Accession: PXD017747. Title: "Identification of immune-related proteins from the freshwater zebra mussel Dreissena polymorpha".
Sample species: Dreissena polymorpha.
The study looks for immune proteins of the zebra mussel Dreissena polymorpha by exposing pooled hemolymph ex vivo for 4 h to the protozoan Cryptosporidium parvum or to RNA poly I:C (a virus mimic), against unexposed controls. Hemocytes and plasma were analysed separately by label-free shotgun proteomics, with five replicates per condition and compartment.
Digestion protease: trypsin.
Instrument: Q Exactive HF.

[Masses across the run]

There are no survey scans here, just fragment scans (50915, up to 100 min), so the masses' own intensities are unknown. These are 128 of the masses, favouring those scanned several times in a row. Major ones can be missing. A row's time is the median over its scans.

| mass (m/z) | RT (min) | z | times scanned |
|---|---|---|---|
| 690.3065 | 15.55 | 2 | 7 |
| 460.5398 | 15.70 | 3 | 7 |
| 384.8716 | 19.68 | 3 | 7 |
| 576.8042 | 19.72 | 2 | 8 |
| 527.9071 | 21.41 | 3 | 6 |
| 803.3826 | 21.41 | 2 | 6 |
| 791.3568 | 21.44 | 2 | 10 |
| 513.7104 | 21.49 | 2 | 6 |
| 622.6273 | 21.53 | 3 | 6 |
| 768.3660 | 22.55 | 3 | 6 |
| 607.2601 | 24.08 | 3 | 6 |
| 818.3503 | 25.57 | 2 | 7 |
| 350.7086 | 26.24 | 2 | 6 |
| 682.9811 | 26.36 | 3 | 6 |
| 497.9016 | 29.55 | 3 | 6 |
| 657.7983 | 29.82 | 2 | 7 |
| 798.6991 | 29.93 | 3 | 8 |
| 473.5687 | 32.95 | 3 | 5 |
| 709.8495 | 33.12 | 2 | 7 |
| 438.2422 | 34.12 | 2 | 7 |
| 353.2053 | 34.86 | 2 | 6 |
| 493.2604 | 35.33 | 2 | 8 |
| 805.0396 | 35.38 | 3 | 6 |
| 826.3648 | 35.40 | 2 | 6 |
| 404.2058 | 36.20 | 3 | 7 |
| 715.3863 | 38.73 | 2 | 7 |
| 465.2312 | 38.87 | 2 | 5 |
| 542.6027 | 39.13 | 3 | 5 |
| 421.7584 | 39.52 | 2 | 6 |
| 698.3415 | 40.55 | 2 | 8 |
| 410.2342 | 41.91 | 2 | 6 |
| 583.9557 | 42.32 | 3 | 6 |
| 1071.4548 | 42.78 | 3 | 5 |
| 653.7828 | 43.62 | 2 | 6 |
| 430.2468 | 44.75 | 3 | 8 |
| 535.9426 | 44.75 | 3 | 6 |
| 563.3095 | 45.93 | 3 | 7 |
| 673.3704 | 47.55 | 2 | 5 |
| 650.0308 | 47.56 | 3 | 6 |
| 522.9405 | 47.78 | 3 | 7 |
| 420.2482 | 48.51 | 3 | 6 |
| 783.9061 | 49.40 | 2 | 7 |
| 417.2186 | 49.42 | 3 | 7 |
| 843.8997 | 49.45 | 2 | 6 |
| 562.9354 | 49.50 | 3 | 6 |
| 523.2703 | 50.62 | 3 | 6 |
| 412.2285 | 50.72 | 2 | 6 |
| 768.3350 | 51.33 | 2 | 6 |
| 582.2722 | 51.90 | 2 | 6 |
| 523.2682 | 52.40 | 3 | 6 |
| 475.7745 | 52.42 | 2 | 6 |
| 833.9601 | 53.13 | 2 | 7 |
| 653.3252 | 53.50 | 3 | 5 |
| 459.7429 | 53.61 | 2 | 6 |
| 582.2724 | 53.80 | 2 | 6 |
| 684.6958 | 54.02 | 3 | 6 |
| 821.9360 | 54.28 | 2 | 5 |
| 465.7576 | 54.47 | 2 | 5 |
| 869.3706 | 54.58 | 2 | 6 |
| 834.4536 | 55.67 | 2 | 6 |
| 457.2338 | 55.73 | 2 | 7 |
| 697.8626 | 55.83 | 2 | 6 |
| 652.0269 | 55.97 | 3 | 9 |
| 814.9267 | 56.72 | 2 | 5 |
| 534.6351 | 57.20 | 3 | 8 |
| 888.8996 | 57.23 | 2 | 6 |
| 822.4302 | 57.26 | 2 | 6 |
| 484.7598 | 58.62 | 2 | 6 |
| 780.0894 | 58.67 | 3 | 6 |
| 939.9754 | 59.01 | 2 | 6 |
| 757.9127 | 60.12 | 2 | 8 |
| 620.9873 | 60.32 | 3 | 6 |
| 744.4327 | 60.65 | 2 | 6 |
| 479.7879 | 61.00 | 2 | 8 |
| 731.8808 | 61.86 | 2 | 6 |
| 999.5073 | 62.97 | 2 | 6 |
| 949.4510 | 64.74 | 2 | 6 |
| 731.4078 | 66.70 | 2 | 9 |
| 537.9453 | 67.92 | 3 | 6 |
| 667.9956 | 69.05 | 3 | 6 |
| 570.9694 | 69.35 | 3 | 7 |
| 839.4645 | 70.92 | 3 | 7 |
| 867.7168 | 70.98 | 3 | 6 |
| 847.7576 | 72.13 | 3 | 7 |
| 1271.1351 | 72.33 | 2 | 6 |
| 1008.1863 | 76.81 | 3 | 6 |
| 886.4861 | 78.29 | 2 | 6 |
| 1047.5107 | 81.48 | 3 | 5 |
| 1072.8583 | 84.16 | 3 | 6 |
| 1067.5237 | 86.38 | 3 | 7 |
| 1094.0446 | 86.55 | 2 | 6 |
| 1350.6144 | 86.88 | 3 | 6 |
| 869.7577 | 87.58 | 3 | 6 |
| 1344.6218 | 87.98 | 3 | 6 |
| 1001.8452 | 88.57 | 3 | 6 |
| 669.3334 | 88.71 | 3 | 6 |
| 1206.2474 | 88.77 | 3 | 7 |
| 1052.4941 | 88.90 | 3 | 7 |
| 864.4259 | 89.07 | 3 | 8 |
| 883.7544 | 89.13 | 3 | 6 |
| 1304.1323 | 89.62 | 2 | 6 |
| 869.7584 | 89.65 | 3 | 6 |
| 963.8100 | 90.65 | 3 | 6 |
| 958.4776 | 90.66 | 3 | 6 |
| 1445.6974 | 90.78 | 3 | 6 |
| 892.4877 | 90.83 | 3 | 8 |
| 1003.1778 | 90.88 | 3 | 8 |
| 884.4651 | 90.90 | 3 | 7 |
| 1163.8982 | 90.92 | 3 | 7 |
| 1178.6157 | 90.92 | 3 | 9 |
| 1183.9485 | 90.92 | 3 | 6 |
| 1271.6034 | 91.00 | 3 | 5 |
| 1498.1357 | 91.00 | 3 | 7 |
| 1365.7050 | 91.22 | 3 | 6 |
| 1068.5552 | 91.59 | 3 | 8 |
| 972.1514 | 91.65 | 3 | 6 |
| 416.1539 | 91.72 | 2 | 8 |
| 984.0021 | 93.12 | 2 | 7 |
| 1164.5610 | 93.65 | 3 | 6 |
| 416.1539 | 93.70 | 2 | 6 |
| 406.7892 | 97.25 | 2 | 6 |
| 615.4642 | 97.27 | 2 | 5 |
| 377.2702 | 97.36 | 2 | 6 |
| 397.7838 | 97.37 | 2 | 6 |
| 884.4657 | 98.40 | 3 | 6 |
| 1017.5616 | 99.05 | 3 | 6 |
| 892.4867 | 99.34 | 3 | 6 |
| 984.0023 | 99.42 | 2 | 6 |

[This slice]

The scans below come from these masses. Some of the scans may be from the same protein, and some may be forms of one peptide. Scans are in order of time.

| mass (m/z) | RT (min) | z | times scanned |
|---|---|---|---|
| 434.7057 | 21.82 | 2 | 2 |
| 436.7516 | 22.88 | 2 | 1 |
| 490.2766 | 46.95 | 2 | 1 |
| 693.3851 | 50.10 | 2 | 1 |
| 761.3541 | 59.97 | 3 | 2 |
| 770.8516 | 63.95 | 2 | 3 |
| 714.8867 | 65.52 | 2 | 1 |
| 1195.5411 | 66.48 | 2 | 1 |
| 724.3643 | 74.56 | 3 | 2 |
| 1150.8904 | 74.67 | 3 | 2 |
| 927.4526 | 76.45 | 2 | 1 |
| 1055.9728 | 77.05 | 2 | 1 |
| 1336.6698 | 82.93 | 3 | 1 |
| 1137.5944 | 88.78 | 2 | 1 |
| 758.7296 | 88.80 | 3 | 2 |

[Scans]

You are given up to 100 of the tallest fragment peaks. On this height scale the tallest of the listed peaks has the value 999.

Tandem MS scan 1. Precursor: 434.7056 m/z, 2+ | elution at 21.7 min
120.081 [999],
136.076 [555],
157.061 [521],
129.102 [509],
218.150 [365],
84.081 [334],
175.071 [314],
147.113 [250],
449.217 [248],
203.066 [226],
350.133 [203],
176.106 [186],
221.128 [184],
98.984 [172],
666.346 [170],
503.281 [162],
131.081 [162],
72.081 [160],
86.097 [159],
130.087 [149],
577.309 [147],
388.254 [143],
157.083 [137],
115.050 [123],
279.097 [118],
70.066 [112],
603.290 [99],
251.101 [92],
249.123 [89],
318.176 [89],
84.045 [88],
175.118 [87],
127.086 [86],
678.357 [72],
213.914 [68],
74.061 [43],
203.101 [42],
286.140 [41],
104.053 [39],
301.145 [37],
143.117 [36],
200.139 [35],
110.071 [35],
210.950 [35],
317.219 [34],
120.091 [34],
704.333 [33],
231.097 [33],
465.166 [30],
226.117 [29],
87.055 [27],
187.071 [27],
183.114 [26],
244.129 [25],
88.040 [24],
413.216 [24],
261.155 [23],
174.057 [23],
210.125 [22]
Sequence: SDYDAVAK
Probability: 99%
Peak identities: y1 at 147.113 | y2 at 218.150 | y3 at 317.219 | y4 at 388.254 | y5 at 503.281 | y6 at 666.346 | b2 at 203.066 | y1-H2O at 129.102 | y1-NH3 at 130.087 | y2-H2O at 200.139 | a2 at 175.071 | DAV internal at 286.140 | YDA internal at 350.133 | imm(V) at 72.081 | imm(K-NH3) at 84.081 | imm(D) at 88.040 | imm(Y) at 136.076

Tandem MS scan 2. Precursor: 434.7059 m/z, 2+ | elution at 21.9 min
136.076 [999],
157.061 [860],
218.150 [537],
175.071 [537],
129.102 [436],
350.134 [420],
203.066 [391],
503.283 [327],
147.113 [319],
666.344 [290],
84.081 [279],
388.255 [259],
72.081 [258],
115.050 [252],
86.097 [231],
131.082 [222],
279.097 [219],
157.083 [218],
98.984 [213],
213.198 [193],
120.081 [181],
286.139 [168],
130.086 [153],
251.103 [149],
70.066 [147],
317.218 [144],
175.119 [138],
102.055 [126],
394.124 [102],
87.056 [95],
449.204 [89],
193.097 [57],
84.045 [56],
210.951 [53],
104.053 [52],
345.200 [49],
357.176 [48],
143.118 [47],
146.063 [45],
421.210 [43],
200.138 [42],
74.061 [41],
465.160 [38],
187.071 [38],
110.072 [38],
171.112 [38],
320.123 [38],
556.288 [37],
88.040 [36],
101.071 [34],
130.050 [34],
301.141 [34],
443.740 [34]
The same precursor as scan 1 and at about the same time. Shared peaks include scan 1's b2, y1, y2, y3, y4, y5 and y6.
Sequence: SDYDAVAK
Probability: 99%
Peak identities: y1 at 147.113 | y2 at 218.150 | y3 at 317.218 | y4 at 388.255 | y5 at 503.283 | y6 at 666.344 | b2 at 203.066 | y1-H2O at 129.102 | y1-NH3 at 130.086 | y2-H2O at 200.138 | a2 at 175.071 | AV-CO internal at 143.118 | AV internal at 171.112 | DA internal at 187.071 | DY-CO internal at 251.103 | DY internal at 279.097 | DAV internal at 286.139 | YDA internal at 350.134 | DAVA internal at 357.176 | DYD internal at 394.124 | YDAV internal at 449.204 | DYDA internal at 465.160 | imm(V) at 72.081 | imm(K-NH3) at 84.081 | imm(D) at 88.040 | imm(Y) at 136.076

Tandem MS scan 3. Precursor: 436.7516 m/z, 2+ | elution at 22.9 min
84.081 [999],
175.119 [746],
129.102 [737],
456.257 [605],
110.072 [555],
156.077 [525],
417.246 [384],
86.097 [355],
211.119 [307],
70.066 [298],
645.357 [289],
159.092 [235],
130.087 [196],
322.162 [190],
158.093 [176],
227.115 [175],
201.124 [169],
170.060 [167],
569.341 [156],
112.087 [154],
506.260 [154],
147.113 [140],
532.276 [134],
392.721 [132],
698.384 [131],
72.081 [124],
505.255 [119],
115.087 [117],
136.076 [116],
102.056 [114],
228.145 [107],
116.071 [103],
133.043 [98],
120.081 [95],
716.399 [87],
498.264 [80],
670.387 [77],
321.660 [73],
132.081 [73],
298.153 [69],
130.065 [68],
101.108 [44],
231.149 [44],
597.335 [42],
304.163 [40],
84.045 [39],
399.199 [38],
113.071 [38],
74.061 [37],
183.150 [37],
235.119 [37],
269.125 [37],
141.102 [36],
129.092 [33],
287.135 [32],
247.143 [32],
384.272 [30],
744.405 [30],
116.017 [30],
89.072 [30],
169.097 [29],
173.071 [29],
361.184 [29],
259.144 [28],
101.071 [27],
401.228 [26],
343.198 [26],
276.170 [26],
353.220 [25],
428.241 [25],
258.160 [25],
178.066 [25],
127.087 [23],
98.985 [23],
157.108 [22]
Sequence: ARLDIER
Probability: 90%
Peak identities: y1 at 175.119 | y2 at 304.163 | y3 at 417.246 | y4 at 532.276 | y5 at 645.357 | y6++ at 401.228 | b2 at 228.145 | b4 at 456.257 | b5 at 569.341 | b6 at 698.384 | y1-H2O at 157.108 | y1-NH3 at 158.093 | y2-NH3 at 287.135 | y6-NH3++ at 392.721 | b2-NH3 at 211.119 | b5-H2O++ at 276.170 | a6 at 670.387 | parent-NH3++ at 428.241 | imm(E-H2O) at 84.045 | imm(L/I) at 86.097 | imm(E) at 102.056 | imm(R-NH3) at 112.087

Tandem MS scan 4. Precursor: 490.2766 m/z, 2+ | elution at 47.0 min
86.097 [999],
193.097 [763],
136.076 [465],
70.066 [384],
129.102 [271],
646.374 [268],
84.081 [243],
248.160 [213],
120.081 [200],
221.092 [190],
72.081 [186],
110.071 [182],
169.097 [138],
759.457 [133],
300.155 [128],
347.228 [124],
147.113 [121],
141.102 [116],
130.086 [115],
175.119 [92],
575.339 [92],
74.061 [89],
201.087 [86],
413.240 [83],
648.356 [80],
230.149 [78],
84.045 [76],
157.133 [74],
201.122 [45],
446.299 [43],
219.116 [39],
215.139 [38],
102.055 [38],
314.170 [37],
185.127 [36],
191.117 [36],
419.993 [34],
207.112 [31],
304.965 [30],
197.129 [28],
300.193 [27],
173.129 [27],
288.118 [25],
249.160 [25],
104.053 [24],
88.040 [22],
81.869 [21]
Sequence: GYLAEVVTK
Probability: 99%
Peak identities: y1 at 147.113 | y2 at 248.160 | y3 at 347.228 | y4 at 446.299 | y5 at 575.339 | y6 at 646.374 | y7 at 759.457 | b2 at 221.092 | y1-H2O at 129.102 | y1-NH3 at 130.086 | y2-H2O at 230.149 | y4-NH3++ at 215.139 | a2 at 193.097 | LA-CO internal at 157.133 | VT-CO internal at 173.129 | LA internal at 185.127 | AE internal at 201.087 | VT internal at 201.122 | AEV internal at 300.155 | VVT internal at 300.193 | LAE internal at 314.170 | LAEV internal at 413.240 | imm(V) at 72.081 | imm(T) at 74.061 | imm(E-H2O) at 84.045 | imm(K-NH3) at 84.081 | imm(L/I) at 86.097 | imm(E) at 102.055 | imm(Y) at 136.076

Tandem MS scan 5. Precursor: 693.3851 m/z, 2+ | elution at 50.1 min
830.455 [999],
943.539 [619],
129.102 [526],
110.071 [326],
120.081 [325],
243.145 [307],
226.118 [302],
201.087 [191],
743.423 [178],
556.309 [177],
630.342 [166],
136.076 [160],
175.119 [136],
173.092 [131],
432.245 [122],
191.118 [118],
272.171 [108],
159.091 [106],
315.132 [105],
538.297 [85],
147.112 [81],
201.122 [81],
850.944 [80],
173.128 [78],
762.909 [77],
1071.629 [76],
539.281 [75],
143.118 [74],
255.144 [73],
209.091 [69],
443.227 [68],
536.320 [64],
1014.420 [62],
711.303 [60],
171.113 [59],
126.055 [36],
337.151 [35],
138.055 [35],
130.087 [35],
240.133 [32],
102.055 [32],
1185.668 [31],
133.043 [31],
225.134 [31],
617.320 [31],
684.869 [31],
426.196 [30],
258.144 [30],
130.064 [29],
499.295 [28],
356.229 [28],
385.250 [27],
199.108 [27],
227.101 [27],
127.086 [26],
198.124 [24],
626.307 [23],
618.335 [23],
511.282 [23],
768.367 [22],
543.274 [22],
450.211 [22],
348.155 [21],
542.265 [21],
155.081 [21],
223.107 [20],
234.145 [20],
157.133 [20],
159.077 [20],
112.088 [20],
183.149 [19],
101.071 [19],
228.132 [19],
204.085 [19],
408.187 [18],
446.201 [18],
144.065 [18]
Sequence: AENKISIMNLPR
Probability: 99%
Peak identities: y1 at 175.119 | y2 at 272.171 | y4 at 499.295 | y5 at 630.342 | y6 at 743.423 | y7 at 830.455 | y8 at 943.539 | y9 at 1071.629 | y9++ at 536.320 | y10 at 1185.668 | b2 at 201.087 | b3 at 315.132 | b4 at 443.227 | b5 at 556.309 | y2-NH3 at 255.144 | b4-NH3 at 426.196 | b5-H2O at 538.297 | b5-NH3 at 539.281 | b6-NH3 at 626.307 | a2 at 173.092 | parent-NH3++ at 684.869 | IS-CO internal at 173.128 | IS internal at 201.122 | NK internal at 243.145 | NKI internal at 356.229 | imm(E) at 102.055 | imm(R-NH3) at 112.088

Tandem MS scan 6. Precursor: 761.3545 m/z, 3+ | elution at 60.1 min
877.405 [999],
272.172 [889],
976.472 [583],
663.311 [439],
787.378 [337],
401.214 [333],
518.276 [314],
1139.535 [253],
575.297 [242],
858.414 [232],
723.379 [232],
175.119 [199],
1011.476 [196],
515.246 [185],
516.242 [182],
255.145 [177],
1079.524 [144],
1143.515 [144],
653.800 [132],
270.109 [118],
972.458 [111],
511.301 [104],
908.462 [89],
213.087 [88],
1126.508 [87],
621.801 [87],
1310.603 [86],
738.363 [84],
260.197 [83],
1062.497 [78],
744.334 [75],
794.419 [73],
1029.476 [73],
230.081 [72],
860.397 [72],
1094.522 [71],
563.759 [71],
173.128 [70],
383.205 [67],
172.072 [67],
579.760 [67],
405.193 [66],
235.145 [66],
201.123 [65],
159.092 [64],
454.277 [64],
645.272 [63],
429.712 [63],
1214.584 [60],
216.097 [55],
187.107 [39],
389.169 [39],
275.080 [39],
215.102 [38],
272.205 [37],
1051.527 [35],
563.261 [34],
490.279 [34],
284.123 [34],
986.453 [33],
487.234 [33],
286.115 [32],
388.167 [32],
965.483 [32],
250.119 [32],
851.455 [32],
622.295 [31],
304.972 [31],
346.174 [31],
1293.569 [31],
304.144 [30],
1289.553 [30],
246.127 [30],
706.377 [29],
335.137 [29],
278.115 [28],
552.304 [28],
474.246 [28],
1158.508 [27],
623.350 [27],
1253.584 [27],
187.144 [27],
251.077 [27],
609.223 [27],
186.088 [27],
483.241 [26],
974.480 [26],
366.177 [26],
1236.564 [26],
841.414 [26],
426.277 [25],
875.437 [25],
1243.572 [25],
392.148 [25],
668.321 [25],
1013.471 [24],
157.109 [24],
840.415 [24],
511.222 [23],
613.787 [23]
Sequence: RM[Oxidation]TLGPDANGNYVDVFDEPR
Probability: 99%
Peak identities: y1 at 175.119 | y2 at 272.172 | y3 at 401.214 | y4 at 516.242 | y5 at 663.311 | y7 at 877.405 | y8 at 976.472 | y9 at 1139.535 | y10 at 1253.584 | y11 at 1310.603 | b2 at 304.144 | b3 at 405.193 | b4 at 518.276 | b5 at 575.297 | b7 at 787.378 | b8 at 858.414 | b8++ at 429.712 | b9 at 972.458 | b10 at 1029.476 | b10++ at 515.246 | b11 at 1143.515 | b12++ at 653.800 | y1-H2O at 157.109 | y2-NH3 at 255.145 | y3-H2O at 383.205 | y10-NH3 at 1236.564 | y11-NH3 at 1293.569 | b3-NH3 at 388.167 | b4-CH4SO at 454.277 | b5-CH4SO at 511.301 | b7-CH4SO at 723.379 | b8-CH4SO at 794.419 | b9-CH4SO at 908.462 | b10-CH4SO at 965.483 | b10-H2O at 1011.476 | b11-CH4SO at 1079.524 | b11-H2O++ at 563.261 | b12-NH3 at 1289.553 | a4 at 490.279 | NG internal at 172.072 | AN internal at 186.088 | VD-CO internal at 187.107 | PD internal at 213.087 | VD internal at 215.102 | NY-CO internal at 250.119 | GPD internal at 270.109 | NY internal at 278.115 | PDA internal at 284.123 | NGN internal at 286.115 | GNY internal at 335.137 | FDE internal at 392.148

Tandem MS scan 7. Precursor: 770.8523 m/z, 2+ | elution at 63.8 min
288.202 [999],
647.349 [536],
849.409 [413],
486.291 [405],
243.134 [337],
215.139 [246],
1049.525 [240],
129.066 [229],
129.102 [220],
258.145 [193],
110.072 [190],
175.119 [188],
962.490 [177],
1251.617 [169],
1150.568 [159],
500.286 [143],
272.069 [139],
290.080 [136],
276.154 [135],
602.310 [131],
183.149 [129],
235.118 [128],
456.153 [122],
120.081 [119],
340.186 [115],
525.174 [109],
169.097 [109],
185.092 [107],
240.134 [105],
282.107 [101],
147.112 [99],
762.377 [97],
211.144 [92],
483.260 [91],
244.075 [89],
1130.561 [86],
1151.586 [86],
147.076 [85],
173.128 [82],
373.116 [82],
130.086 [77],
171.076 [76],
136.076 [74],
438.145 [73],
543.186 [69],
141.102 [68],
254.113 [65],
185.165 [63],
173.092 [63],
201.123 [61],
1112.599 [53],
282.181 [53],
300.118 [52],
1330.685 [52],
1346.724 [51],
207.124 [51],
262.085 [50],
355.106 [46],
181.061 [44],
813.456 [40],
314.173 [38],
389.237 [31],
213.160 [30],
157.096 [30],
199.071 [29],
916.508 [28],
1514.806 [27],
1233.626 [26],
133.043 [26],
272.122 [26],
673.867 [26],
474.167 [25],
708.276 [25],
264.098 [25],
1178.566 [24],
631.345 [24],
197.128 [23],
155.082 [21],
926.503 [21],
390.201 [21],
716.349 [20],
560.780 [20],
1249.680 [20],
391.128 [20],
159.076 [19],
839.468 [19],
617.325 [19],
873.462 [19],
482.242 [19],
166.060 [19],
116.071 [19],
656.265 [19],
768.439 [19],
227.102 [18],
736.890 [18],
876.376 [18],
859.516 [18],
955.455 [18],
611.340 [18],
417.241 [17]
Sequence: EC[Carbamidomethyl]TTSLSDFPDIR
Probability: 99%
Peak identities: y1 at 175.119 | y2 at 288.202 | y4 at 500.286 | y5 at 647.349 | y6 at 762.377 | y7 at 849.409 | y8 at 962.490 | y9 at 1049.525 | y10 at 1150.568 | y11 at 1251.617 | b2 at 290.080 | b3 at 391.128 | y4-NH3 at 483.260 | b2-H2O at 272.069 | b3-H2O at 373.116 | b4-H2O at 474.167 | a2 at 262.085 | SL-CO internal at 173.128 | SL internal at 201.123 | imm(F) at 120.081 | imm(C(cam)) at 133.043

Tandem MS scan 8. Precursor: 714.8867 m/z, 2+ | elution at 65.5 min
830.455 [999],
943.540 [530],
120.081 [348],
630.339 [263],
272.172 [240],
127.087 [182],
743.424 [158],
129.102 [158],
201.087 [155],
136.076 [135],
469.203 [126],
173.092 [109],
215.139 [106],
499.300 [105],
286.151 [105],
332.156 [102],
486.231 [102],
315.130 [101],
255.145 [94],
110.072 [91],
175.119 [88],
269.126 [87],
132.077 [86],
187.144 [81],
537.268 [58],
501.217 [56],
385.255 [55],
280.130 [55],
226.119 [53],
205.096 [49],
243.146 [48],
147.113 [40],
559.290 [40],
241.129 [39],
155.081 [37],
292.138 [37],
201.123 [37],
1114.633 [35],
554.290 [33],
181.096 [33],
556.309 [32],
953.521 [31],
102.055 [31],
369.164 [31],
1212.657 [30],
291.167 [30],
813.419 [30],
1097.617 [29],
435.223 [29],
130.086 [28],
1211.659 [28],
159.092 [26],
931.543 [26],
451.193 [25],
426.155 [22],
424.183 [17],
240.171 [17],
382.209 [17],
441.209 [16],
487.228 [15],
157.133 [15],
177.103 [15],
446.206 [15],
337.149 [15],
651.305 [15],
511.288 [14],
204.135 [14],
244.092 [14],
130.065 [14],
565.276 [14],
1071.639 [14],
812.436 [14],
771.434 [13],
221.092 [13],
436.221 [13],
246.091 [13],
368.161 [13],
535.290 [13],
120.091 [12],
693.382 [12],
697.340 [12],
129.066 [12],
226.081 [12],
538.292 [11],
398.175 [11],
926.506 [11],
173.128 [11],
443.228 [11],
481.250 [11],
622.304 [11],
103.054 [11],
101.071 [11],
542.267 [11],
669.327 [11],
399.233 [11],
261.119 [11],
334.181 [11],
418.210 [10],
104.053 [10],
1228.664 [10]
Relative to scan 5, the neutral mass is about 43.00 Da heavier. The peaks in common include scan 5's b3, y1, y2, y4, y5, y6, y7 and y8. Shifted by that mass: that scan's b4 to 486.231, y9 to 1114.633.
Sequence: AENK[Carbamyl]ISIMNLPR
Probability: 90%
Peak identities: y1 at 175.119 | y2 at 272.172 | y3 at 385.255 | y4 at 499.300 | y5 at 630.339 | y6 at 743.424 | y7 at 830.455 | y8 at 943.540 | y9 at 1114.633 | b2 at 201.087 | b3 at 315.130 | b4 at 486.231 | y2-NH3 at 255.145 | y8-NH3 at 926.506 | y9-NH3 at 1097.617 | y10-NH3 at 1211.659 | b4-NH3 at 469.203 | a2 at 173.092 | IS-CO internal at 173.128 | IS internal at 201.123 | EN-H2O internal at 226.081 | EN internal at 244.092 | MN internal at 246.091 | NK[Carbamyl] internal at 286.151 | NK[Carbamyl]I internal at 399.233 | SIMN internal at 446.206 | imm(E) at 102.055 | imm(M) at 104.053 | y10-NH3 13C at 1212.657

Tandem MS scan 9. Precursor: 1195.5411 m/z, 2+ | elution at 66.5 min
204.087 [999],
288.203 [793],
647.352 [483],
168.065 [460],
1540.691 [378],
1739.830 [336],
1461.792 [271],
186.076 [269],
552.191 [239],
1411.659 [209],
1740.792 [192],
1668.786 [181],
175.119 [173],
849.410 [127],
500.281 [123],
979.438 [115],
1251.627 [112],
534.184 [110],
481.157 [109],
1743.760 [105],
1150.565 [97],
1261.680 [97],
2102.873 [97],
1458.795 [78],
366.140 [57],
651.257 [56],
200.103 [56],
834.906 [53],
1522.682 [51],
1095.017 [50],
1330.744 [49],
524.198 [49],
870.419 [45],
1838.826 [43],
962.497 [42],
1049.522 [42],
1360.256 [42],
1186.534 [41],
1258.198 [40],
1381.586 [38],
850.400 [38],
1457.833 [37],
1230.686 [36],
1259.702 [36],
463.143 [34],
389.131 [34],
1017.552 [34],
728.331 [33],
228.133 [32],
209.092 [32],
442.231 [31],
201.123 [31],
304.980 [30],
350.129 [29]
Compared with scan 7, this peptide measures about 849.38 Da heavier. The peaks in common include scan 7's y2, y4, y5, y7, y8, y9, y10 and y11.
Sequence: SDYDAVAKEC[Carbamidomethyl]TTSLSDFPDIR
Probability: 99%
Peak identities: y1 at 175.119 | y2 at 288.203 | y4 at 500.281 | y5 at 647.352 | y7 at 849.410 | y8 at 962.497 | y9 at 1049.522 | y10 at 1150.565 | y11 at 1251.627 | y12 at 1411.659 | y13 at 1540.691 | y14 at 1668.786 | y14++ at 834.906 | y15 at 1739.830 | y15++ at 870.419 | b4 at 481.157 | b5 at 552.191 | b6 at 651.257 | b8 at 850.400 | b9 at 979.438 | b16 at 1743.760 | b19 at 2102.873 | y13-H2O at 1522.682 | b4-H2O at 463.143 | b5-H2O at 534.184 | a5 at 524.198 | parent-H2O++ at 1186.534 | SL internal at 201.123

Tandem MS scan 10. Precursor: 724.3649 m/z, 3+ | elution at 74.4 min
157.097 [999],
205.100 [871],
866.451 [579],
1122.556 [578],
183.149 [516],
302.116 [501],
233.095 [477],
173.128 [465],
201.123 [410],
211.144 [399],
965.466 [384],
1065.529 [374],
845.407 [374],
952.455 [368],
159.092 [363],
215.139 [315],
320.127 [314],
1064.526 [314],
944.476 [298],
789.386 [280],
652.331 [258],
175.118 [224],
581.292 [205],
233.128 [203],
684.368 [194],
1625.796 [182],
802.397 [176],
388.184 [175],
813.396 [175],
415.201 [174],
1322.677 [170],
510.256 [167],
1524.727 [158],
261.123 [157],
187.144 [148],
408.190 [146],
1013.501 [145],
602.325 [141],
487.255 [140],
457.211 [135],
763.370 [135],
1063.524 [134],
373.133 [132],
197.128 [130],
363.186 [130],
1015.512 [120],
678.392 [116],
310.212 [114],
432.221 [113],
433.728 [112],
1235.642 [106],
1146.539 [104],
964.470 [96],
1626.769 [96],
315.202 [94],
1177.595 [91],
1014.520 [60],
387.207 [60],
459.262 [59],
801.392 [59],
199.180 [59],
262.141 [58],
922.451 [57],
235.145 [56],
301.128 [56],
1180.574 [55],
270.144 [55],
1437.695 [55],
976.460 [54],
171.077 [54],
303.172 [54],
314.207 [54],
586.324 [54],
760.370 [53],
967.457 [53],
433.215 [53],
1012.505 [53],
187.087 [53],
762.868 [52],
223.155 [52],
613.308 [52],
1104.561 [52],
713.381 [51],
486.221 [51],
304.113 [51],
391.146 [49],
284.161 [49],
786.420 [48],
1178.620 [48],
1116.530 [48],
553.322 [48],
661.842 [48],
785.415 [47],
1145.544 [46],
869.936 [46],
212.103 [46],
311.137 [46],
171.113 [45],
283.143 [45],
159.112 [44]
Sequence: TMSIITSDSIGLYHAAFTDK
Probability: 99%
Peak identities: y2 at 262.141 | y3 at 363.186 | y4 at 510.256 | y5 at 581.292 | y6 at 652.331 | y7 at 789.386 | y8 at 952.455 | y9 at 1065.529 | y10 at 1122.556 | y11 at 1235.642 | y12 at 1322.677 | y12++ at 661.842 | y13 at 1437.695 | y14 at 1524.727 | y14++ at 762.868 | y15 at 1625.796 | y15++ at 813.396 | y16++ at 869.936 | b2 at 233.095 | b3 at 320.127 | b4 at 433.215 | b14++ at 760.370 | y10-H2O at 1104.561 | b3-H2O at 302.116 | b4-H2O at 415.201 | a2 at 205.100 | TSD internal at 304.113 | SII internal at 314.207 | TSDS internal at 391.146

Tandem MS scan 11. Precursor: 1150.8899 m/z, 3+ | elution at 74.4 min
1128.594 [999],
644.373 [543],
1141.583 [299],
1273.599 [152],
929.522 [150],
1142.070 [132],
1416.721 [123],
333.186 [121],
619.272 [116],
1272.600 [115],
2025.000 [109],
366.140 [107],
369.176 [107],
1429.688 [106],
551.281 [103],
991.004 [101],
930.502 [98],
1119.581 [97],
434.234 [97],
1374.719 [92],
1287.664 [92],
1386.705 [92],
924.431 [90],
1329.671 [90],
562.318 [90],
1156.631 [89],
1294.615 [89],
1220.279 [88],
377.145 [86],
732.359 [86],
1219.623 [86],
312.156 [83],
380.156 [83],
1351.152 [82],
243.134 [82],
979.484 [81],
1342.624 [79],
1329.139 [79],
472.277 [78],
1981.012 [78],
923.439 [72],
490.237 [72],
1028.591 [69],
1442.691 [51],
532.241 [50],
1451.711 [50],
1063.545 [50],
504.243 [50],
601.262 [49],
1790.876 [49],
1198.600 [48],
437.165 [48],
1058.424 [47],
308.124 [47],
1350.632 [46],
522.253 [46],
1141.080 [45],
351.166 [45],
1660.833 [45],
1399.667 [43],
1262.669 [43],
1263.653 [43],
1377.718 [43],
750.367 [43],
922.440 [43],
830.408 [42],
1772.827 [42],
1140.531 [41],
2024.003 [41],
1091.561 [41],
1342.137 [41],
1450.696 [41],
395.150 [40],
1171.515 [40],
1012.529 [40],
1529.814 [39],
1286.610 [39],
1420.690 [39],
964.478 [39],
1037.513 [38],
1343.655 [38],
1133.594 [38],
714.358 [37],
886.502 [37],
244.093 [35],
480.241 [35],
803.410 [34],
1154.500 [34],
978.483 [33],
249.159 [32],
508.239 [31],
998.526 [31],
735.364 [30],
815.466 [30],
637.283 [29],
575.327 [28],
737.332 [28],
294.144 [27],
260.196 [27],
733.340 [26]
Sequence: EISGYSIISC[Carbamidomethyl]SQTPHEMIE[Carboxy]MQVNKPLTTGR
Probability: 15%
Competing matches: EISGYSIISC[Carbamidomethyl]SQTPHE[Carboxy]MIEMQVNKPLTTGR (prob. 15%)
The fragments leave the site open.
Peak identities for the leading candidate: y3 at 333.186 | y4 at 434.234 | y6 at 644.373 | y8 at 886.502 | y15 at 1790.876 | y16++ at 964.478 | y17 at 2025.000 | y22++ at 1294.615 | y23++ at 1351.152 | b2 at 243.134 | b6 at 637.283 | b7 at 750.367 | y23-H2O++ at 1342.137 | y23-NH3++ at 1342.624 | y25-NH3++ at 1442.691 | b3-H2O at 312.156 | b4-H2O at 369.176 | b5-H2O at 532.241 | b6-H2O at 619.272 | b7-H2O at 732.359 | SGY internal at 308.124

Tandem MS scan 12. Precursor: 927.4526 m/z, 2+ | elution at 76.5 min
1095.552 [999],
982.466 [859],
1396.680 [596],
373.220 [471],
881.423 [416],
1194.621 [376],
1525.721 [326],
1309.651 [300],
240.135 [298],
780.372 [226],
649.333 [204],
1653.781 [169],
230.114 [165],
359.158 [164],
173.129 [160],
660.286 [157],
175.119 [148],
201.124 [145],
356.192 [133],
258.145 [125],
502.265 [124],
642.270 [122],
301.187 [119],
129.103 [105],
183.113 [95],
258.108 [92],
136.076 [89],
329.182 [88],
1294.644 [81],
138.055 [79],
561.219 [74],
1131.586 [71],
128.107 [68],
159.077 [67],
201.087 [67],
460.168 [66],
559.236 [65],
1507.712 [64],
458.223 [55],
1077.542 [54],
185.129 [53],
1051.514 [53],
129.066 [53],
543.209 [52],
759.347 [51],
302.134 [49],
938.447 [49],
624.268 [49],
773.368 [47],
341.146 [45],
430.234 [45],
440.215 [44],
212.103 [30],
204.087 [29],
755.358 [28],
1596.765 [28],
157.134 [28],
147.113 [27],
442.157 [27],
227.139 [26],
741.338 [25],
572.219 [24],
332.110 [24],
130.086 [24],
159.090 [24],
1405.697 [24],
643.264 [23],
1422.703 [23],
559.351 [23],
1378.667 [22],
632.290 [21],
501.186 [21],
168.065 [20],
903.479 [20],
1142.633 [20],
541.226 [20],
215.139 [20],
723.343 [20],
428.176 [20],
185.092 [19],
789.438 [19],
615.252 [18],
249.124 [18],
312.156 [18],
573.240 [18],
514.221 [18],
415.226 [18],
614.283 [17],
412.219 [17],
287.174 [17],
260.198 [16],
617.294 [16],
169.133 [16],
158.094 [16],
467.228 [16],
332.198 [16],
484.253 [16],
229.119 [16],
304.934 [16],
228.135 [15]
Sequence: VTGAESDVLTTMFEPTR
Probability: 99%
Peak identities: y1 at 175.119 | y3 at 373.220 | y4 at 502.265 | y5 at 649.333 | y6 at 780.372 | y7 at 881.423 | y8 at 982.466 | y9 at 1095.552 | y10 at 1194.621 | y11 at 1309.651 | y12 at 1396.680 | y13 at 1525.721 | y14 at 1596.765 | y15 at 1653.781 | b2 at 201.124 | b3 at 258.145 | b4 at 329.182 | b5 at 458.223 | b7 at 660.286 | b8 at 759.347 | y1-NH3 at 158.094 | y3-NH3 at 356.192 | y4-H2O at 484.253 | y9-H2O at 1077.542 | y12-H2O at 1378.667 | y13-H2O at 1507.712 | b2-H2O at 183.113 | b3-H2O at 240.135 | b5-H2O at 440.215 | b7-H2O at 642.270 | b8-H2O at 741.338 | a2 at 173.129 | a4 at 301.187 | a5 at 430.234 | a7 at 632.290 | GA internal at 129.066 | TG internal at 159.077 | AE internal at 201.087 | TGA-H2O internal at 212.103 | LT internal at 215.139 | TGA internal at 230.114 | GAE internal at 258.108 | SDV internal at 302.134 | ESD internal at 332.110 | TGAE internal at 359.158

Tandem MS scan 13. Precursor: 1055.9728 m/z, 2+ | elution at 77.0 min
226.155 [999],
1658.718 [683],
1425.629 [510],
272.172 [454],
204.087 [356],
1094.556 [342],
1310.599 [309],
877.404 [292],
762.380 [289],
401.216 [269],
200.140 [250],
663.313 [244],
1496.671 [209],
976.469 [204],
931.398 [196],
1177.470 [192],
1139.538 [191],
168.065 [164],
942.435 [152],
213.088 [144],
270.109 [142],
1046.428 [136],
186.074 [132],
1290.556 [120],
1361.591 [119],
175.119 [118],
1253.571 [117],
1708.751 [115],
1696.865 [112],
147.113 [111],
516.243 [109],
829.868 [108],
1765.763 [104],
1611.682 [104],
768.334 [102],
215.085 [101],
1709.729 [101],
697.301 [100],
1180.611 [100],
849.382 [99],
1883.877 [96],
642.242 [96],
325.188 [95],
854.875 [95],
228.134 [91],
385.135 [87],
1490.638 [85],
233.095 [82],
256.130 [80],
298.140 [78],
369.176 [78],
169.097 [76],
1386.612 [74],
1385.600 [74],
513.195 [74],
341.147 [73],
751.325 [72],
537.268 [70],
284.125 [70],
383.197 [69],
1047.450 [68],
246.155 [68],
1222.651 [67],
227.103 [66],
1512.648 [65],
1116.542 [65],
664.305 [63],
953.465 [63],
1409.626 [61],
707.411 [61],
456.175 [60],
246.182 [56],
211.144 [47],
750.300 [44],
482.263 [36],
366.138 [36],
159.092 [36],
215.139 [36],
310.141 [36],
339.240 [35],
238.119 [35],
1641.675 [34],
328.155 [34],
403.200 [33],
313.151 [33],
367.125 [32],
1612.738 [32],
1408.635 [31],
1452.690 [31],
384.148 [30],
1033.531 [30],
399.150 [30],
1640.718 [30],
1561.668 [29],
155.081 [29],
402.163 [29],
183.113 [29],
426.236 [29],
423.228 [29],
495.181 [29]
Relative to scan 6, the neutral mass is about 171.11 Da lighter. The peaks in common include that scan's y3, y4, y5, y7, y8, y9, y10 and y11.
Sequence: MTLGPDAN[Deamidated]GNYVDVFDEPR
Probability: 99%
Peak identities: y1 at 175.119 | y2 at 272.172 | y3 at 401.216 | y4 at 516.243 | y5 at 663.313 | y6 at 762.380 | y7 at 877.404 | y8 at 976.469 | y9 at 1139.538 | y10 at 1253.571 | y11 at 1310.599 | y12 at 1425.629 | y13 at 1496.671 | y14 at 1611.682 | y15 at 1708.751 | y15++ at 854.875 | y16 at 1765.763 | b2 at 233.095 | b4 at 403.200 | b2-H2O at 215.085 | parent-NH3++ at 1047.450 | GPD internal at 270.109 | PDA internal at 284.125 | GPDA internal at 341.147 | PDAN[Deamidated] internal at 399.150 | PDAN[Deamidated]G internal at 456.175

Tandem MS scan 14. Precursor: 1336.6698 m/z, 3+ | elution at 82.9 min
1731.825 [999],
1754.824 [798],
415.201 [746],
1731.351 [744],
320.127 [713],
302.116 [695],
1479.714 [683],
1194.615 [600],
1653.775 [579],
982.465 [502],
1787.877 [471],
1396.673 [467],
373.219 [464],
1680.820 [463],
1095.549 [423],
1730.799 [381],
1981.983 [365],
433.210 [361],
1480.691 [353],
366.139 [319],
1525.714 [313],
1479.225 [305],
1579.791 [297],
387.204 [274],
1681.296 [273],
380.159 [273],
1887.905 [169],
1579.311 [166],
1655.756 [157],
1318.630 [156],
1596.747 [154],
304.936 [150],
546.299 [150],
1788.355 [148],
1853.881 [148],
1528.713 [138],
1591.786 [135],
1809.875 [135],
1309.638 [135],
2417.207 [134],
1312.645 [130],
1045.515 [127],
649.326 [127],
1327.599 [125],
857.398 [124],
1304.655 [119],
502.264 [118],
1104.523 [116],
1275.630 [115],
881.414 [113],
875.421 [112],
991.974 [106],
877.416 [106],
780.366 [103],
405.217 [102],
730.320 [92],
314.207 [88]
Sequence: TMSIITSDSIGLYHAAFTDKVTGAESDVLTTMFEPTR via the M+2 peak
Probability: 90%
Peak identities: y3 at 373.219 | y4 at 502.264 | y5 at 649.326 | y6 at 780.366 | y7 at 881.414 | y8 at 982.465 | y9 at 1095.549 | y10 at 1194.615 | y11 at 1309.638 | y12 at 1396.673 | y13 at 1525.714 | y14 at 1596.747 | y15 at 1653.775 | y16 at 1754.824 | y17 at 1853.881 | y18 at 1981.983 | y24++ at 1312.645 | y27++ at 1479.225 | b3 at 320.127 | b4 at 433.210 | b5 at 546.299 | b3-H2O at 302.116 | b4-H2O at 415.201 | a4 at 405.217 | SII internal at 314.207 | y27++ 13C at 1479.714

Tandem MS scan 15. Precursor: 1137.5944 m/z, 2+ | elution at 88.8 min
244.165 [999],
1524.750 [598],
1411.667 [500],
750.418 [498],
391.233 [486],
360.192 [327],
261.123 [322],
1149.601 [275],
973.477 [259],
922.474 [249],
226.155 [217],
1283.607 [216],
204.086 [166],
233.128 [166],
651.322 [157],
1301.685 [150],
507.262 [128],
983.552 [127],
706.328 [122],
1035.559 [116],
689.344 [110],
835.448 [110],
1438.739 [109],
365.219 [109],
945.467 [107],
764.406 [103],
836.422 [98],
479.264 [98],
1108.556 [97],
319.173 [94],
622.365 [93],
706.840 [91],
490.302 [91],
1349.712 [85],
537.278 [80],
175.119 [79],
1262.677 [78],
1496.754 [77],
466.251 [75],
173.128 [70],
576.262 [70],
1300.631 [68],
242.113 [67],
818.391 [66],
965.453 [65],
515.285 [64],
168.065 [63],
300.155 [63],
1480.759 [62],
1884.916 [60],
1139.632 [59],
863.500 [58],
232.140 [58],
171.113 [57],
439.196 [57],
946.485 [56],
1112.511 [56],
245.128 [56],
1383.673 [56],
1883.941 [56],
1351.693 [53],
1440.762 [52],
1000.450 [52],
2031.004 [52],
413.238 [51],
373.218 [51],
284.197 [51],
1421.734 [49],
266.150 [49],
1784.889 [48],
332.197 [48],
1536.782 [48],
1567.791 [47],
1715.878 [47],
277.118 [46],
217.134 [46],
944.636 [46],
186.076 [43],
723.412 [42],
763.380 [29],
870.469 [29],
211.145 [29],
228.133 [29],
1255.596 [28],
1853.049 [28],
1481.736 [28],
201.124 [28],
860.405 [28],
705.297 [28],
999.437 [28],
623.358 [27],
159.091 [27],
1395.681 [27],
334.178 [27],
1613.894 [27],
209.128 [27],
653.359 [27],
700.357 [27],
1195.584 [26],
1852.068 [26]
Sequence: LGLEFFEHYFQIPYVFPK
Probability: 90%
Peak identities: y2 at 244.165 | y3 at 391.233 | y4 at 490.302 | y5 at 653.359 | y6 at 750.418 | y7 at 863.500 | y10 at 1301.685 | y11 at 1438.739 | y12 at 1567.791 | b2 at 171.113 | b3 at 284.197 | b4 at 413.238 | b7 at 836.422 | b8 at 973.477 | b10 at 1283.607 | b11 at 1411.667 | b12 at 1524.750 | b15 at 1883.941 | b16 at 2031.004 | y2-H2O at 226.155 | y11-NH3 at 1421.734 | a11 at 1383.673 | a12 at 1496.754 | IP internal at 211.145 | FP-CO internal at 217.134 | PY-CO internal at 233.128 | FP internal at 245.128 | PY internal at 261.123 | EF internal at 277.118 | GLE internal at 300.155 | PYV internal at 360.192 | YFQ internal at 439.196 | PYVF internal at 507.262

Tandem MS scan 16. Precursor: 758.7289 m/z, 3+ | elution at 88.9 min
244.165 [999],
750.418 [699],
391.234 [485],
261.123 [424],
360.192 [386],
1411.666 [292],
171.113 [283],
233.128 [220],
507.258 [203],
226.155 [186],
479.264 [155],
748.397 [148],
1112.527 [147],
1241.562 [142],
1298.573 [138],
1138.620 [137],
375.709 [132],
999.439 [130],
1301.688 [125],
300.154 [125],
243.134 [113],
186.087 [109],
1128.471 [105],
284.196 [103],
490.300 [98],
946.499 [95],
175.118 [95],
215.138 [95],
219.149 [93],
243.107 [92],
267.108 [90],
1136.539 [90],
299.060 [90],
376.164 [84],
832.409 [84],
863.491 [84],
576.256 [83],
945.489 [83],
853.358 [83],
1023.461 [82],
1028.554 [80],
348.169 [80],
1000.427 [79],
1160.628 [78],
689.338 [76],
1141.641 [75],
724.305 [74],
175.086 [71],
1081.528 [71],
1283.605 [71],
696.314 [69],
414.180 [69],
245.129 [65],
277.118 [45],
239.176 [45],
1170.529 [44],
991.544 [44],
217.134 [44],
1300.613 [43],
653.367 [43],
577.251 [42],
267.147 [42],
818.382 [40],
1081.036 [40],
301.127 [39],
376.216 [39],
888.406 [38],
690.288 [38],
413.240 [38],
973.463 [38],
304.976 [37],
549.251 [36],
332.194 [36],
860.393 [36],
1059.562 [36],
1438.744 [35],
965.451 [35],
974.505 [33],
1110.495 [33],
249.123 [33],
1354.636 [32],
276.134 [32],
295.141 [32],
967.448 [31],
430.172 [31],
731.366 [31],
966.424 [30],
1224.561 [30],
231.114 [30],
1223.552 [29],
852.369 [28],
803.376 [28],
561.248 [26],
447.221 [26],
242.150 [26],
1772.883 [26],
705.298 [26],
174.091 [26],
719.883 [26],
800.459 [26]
The same neutral mass as scan 15, in a different charge state and at about the same time. Shared peaks include that scan's y2, y3, y4, y5, y6, y7, y10 and y11.
Sequence: LGLEFFEHYFQIPYVFPK
Probability: 99%
Peak identities: y2 at 244.165 | y3 at 391.234 | y4 at 490.300 | y5 at 653.367 | y6 at 750.418 | y6++ at 375.709 | y7 at 863.491 | y8 at 991.544 | y9 at 1138.620 | y10 at 1301.688 | y11 at 1438.744 | y11++ at 719.883 | y17++ at 1081.036 | b2 at 171.113 | b3 at 284.196 | b4 at 413.240 | b8 at 973.463 | b9 at 1136.539 | b10 at 1283.605 | b11 at 1411.666 | y2-H2O at 226.155 | GLE internal at 300.154 | PYV internal at 360.192 | EHY internal at 430.172 | GLEF internal at 447.221 | PYVF internal at 507.258 | FFEH internal at 561.248 | HYFQ internal at 576.256

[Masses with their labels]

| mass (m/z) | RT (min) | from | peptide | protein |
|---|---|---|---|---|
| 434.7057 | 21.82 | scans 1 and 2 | SDYDAVAK | Aminopeptidase (A0A9D3Y1E4) |
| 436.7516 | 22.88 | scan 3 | ARLDIER | FERM domain-containing protein (A0A9D4CQT9) |
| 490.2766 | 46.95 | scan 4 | GYLAEVVTK | von Willebrand factor A domain-containing protein 5A-like (A0A9D4K8V2) |
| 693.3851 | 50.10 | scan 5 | AENKISIMNLPR | Aminopeptidase (A0A9D3Y1E4) |
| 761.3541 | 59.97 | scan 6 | RM[Oxidation]TLGPDANGNYVDVFDEPR | Aminopeptidase (A0A9D3Y1E4) |
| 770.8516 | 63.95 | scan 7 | EC[Carbamidomethyl]TTSLSDFPDIR | Aminopeptidase (A0A9D3Y1E4) |
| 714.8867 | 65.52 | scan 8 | AENK[Carbamyl]ISIMNLPR | Aminopeptidase (A0A9D3Y1E4) |
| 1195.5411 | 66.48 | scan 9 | SDYDAVAKEC[Carbamidomethyl]TTSLSDFPDIR | Aminopeptidase (A0A9D3Y1E4) |
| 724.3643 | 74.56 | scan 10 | TMSIITSDSIGLYHAAFTDK | Aminopeptidase (A0A9D3Y1E4) |
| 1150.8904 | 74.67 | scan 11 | EISGYSIISC[Carbamidomethyl]SQTPHEMIE[Carboxy]MQVNKPLTTGR (only a guess) | Aminopeptidase (A0A9D3Y1E4), if the peptide is right |
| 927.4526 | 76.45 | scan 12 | VTGAESDVLTTMFEPTR | Aminopeptidase (A0A9D3Y1E4) |
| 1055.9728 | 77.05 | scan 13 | MTLGPDAN[Deamidated]GNYVDVFDEPR | Aminopeptidase (A0A9D3Y1E4) |
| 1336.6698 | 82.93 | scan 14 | TMSIITSDSIGLYHAAFTDKVTGAESDVLTTMFEPTR via the M+2 peak | Aminopeptidase (A0A9D3Y1E4) |
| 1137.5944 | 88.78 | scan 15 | LGLEFFEHYFQIPYVFPK | Aminopeptidase (A0A9D3Y1E4) |
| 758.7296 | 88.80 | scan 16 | LGLEFFEHYFQIPYVFPK | Aminopeptidase (A0A9D3Y1E4) |

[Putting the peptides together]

- Scans 1, 2, 5, 6, 7, 8, 9, 10, 12, 13, 14, 15 and 16: 10 peptides of Aminopeptidase (DPMN_193970, A0A9D3Y1E4). These scans cover residues 23-43, 221-257, 281-312 and 361-378 of its 987 residues. Scan 11 may belong here too.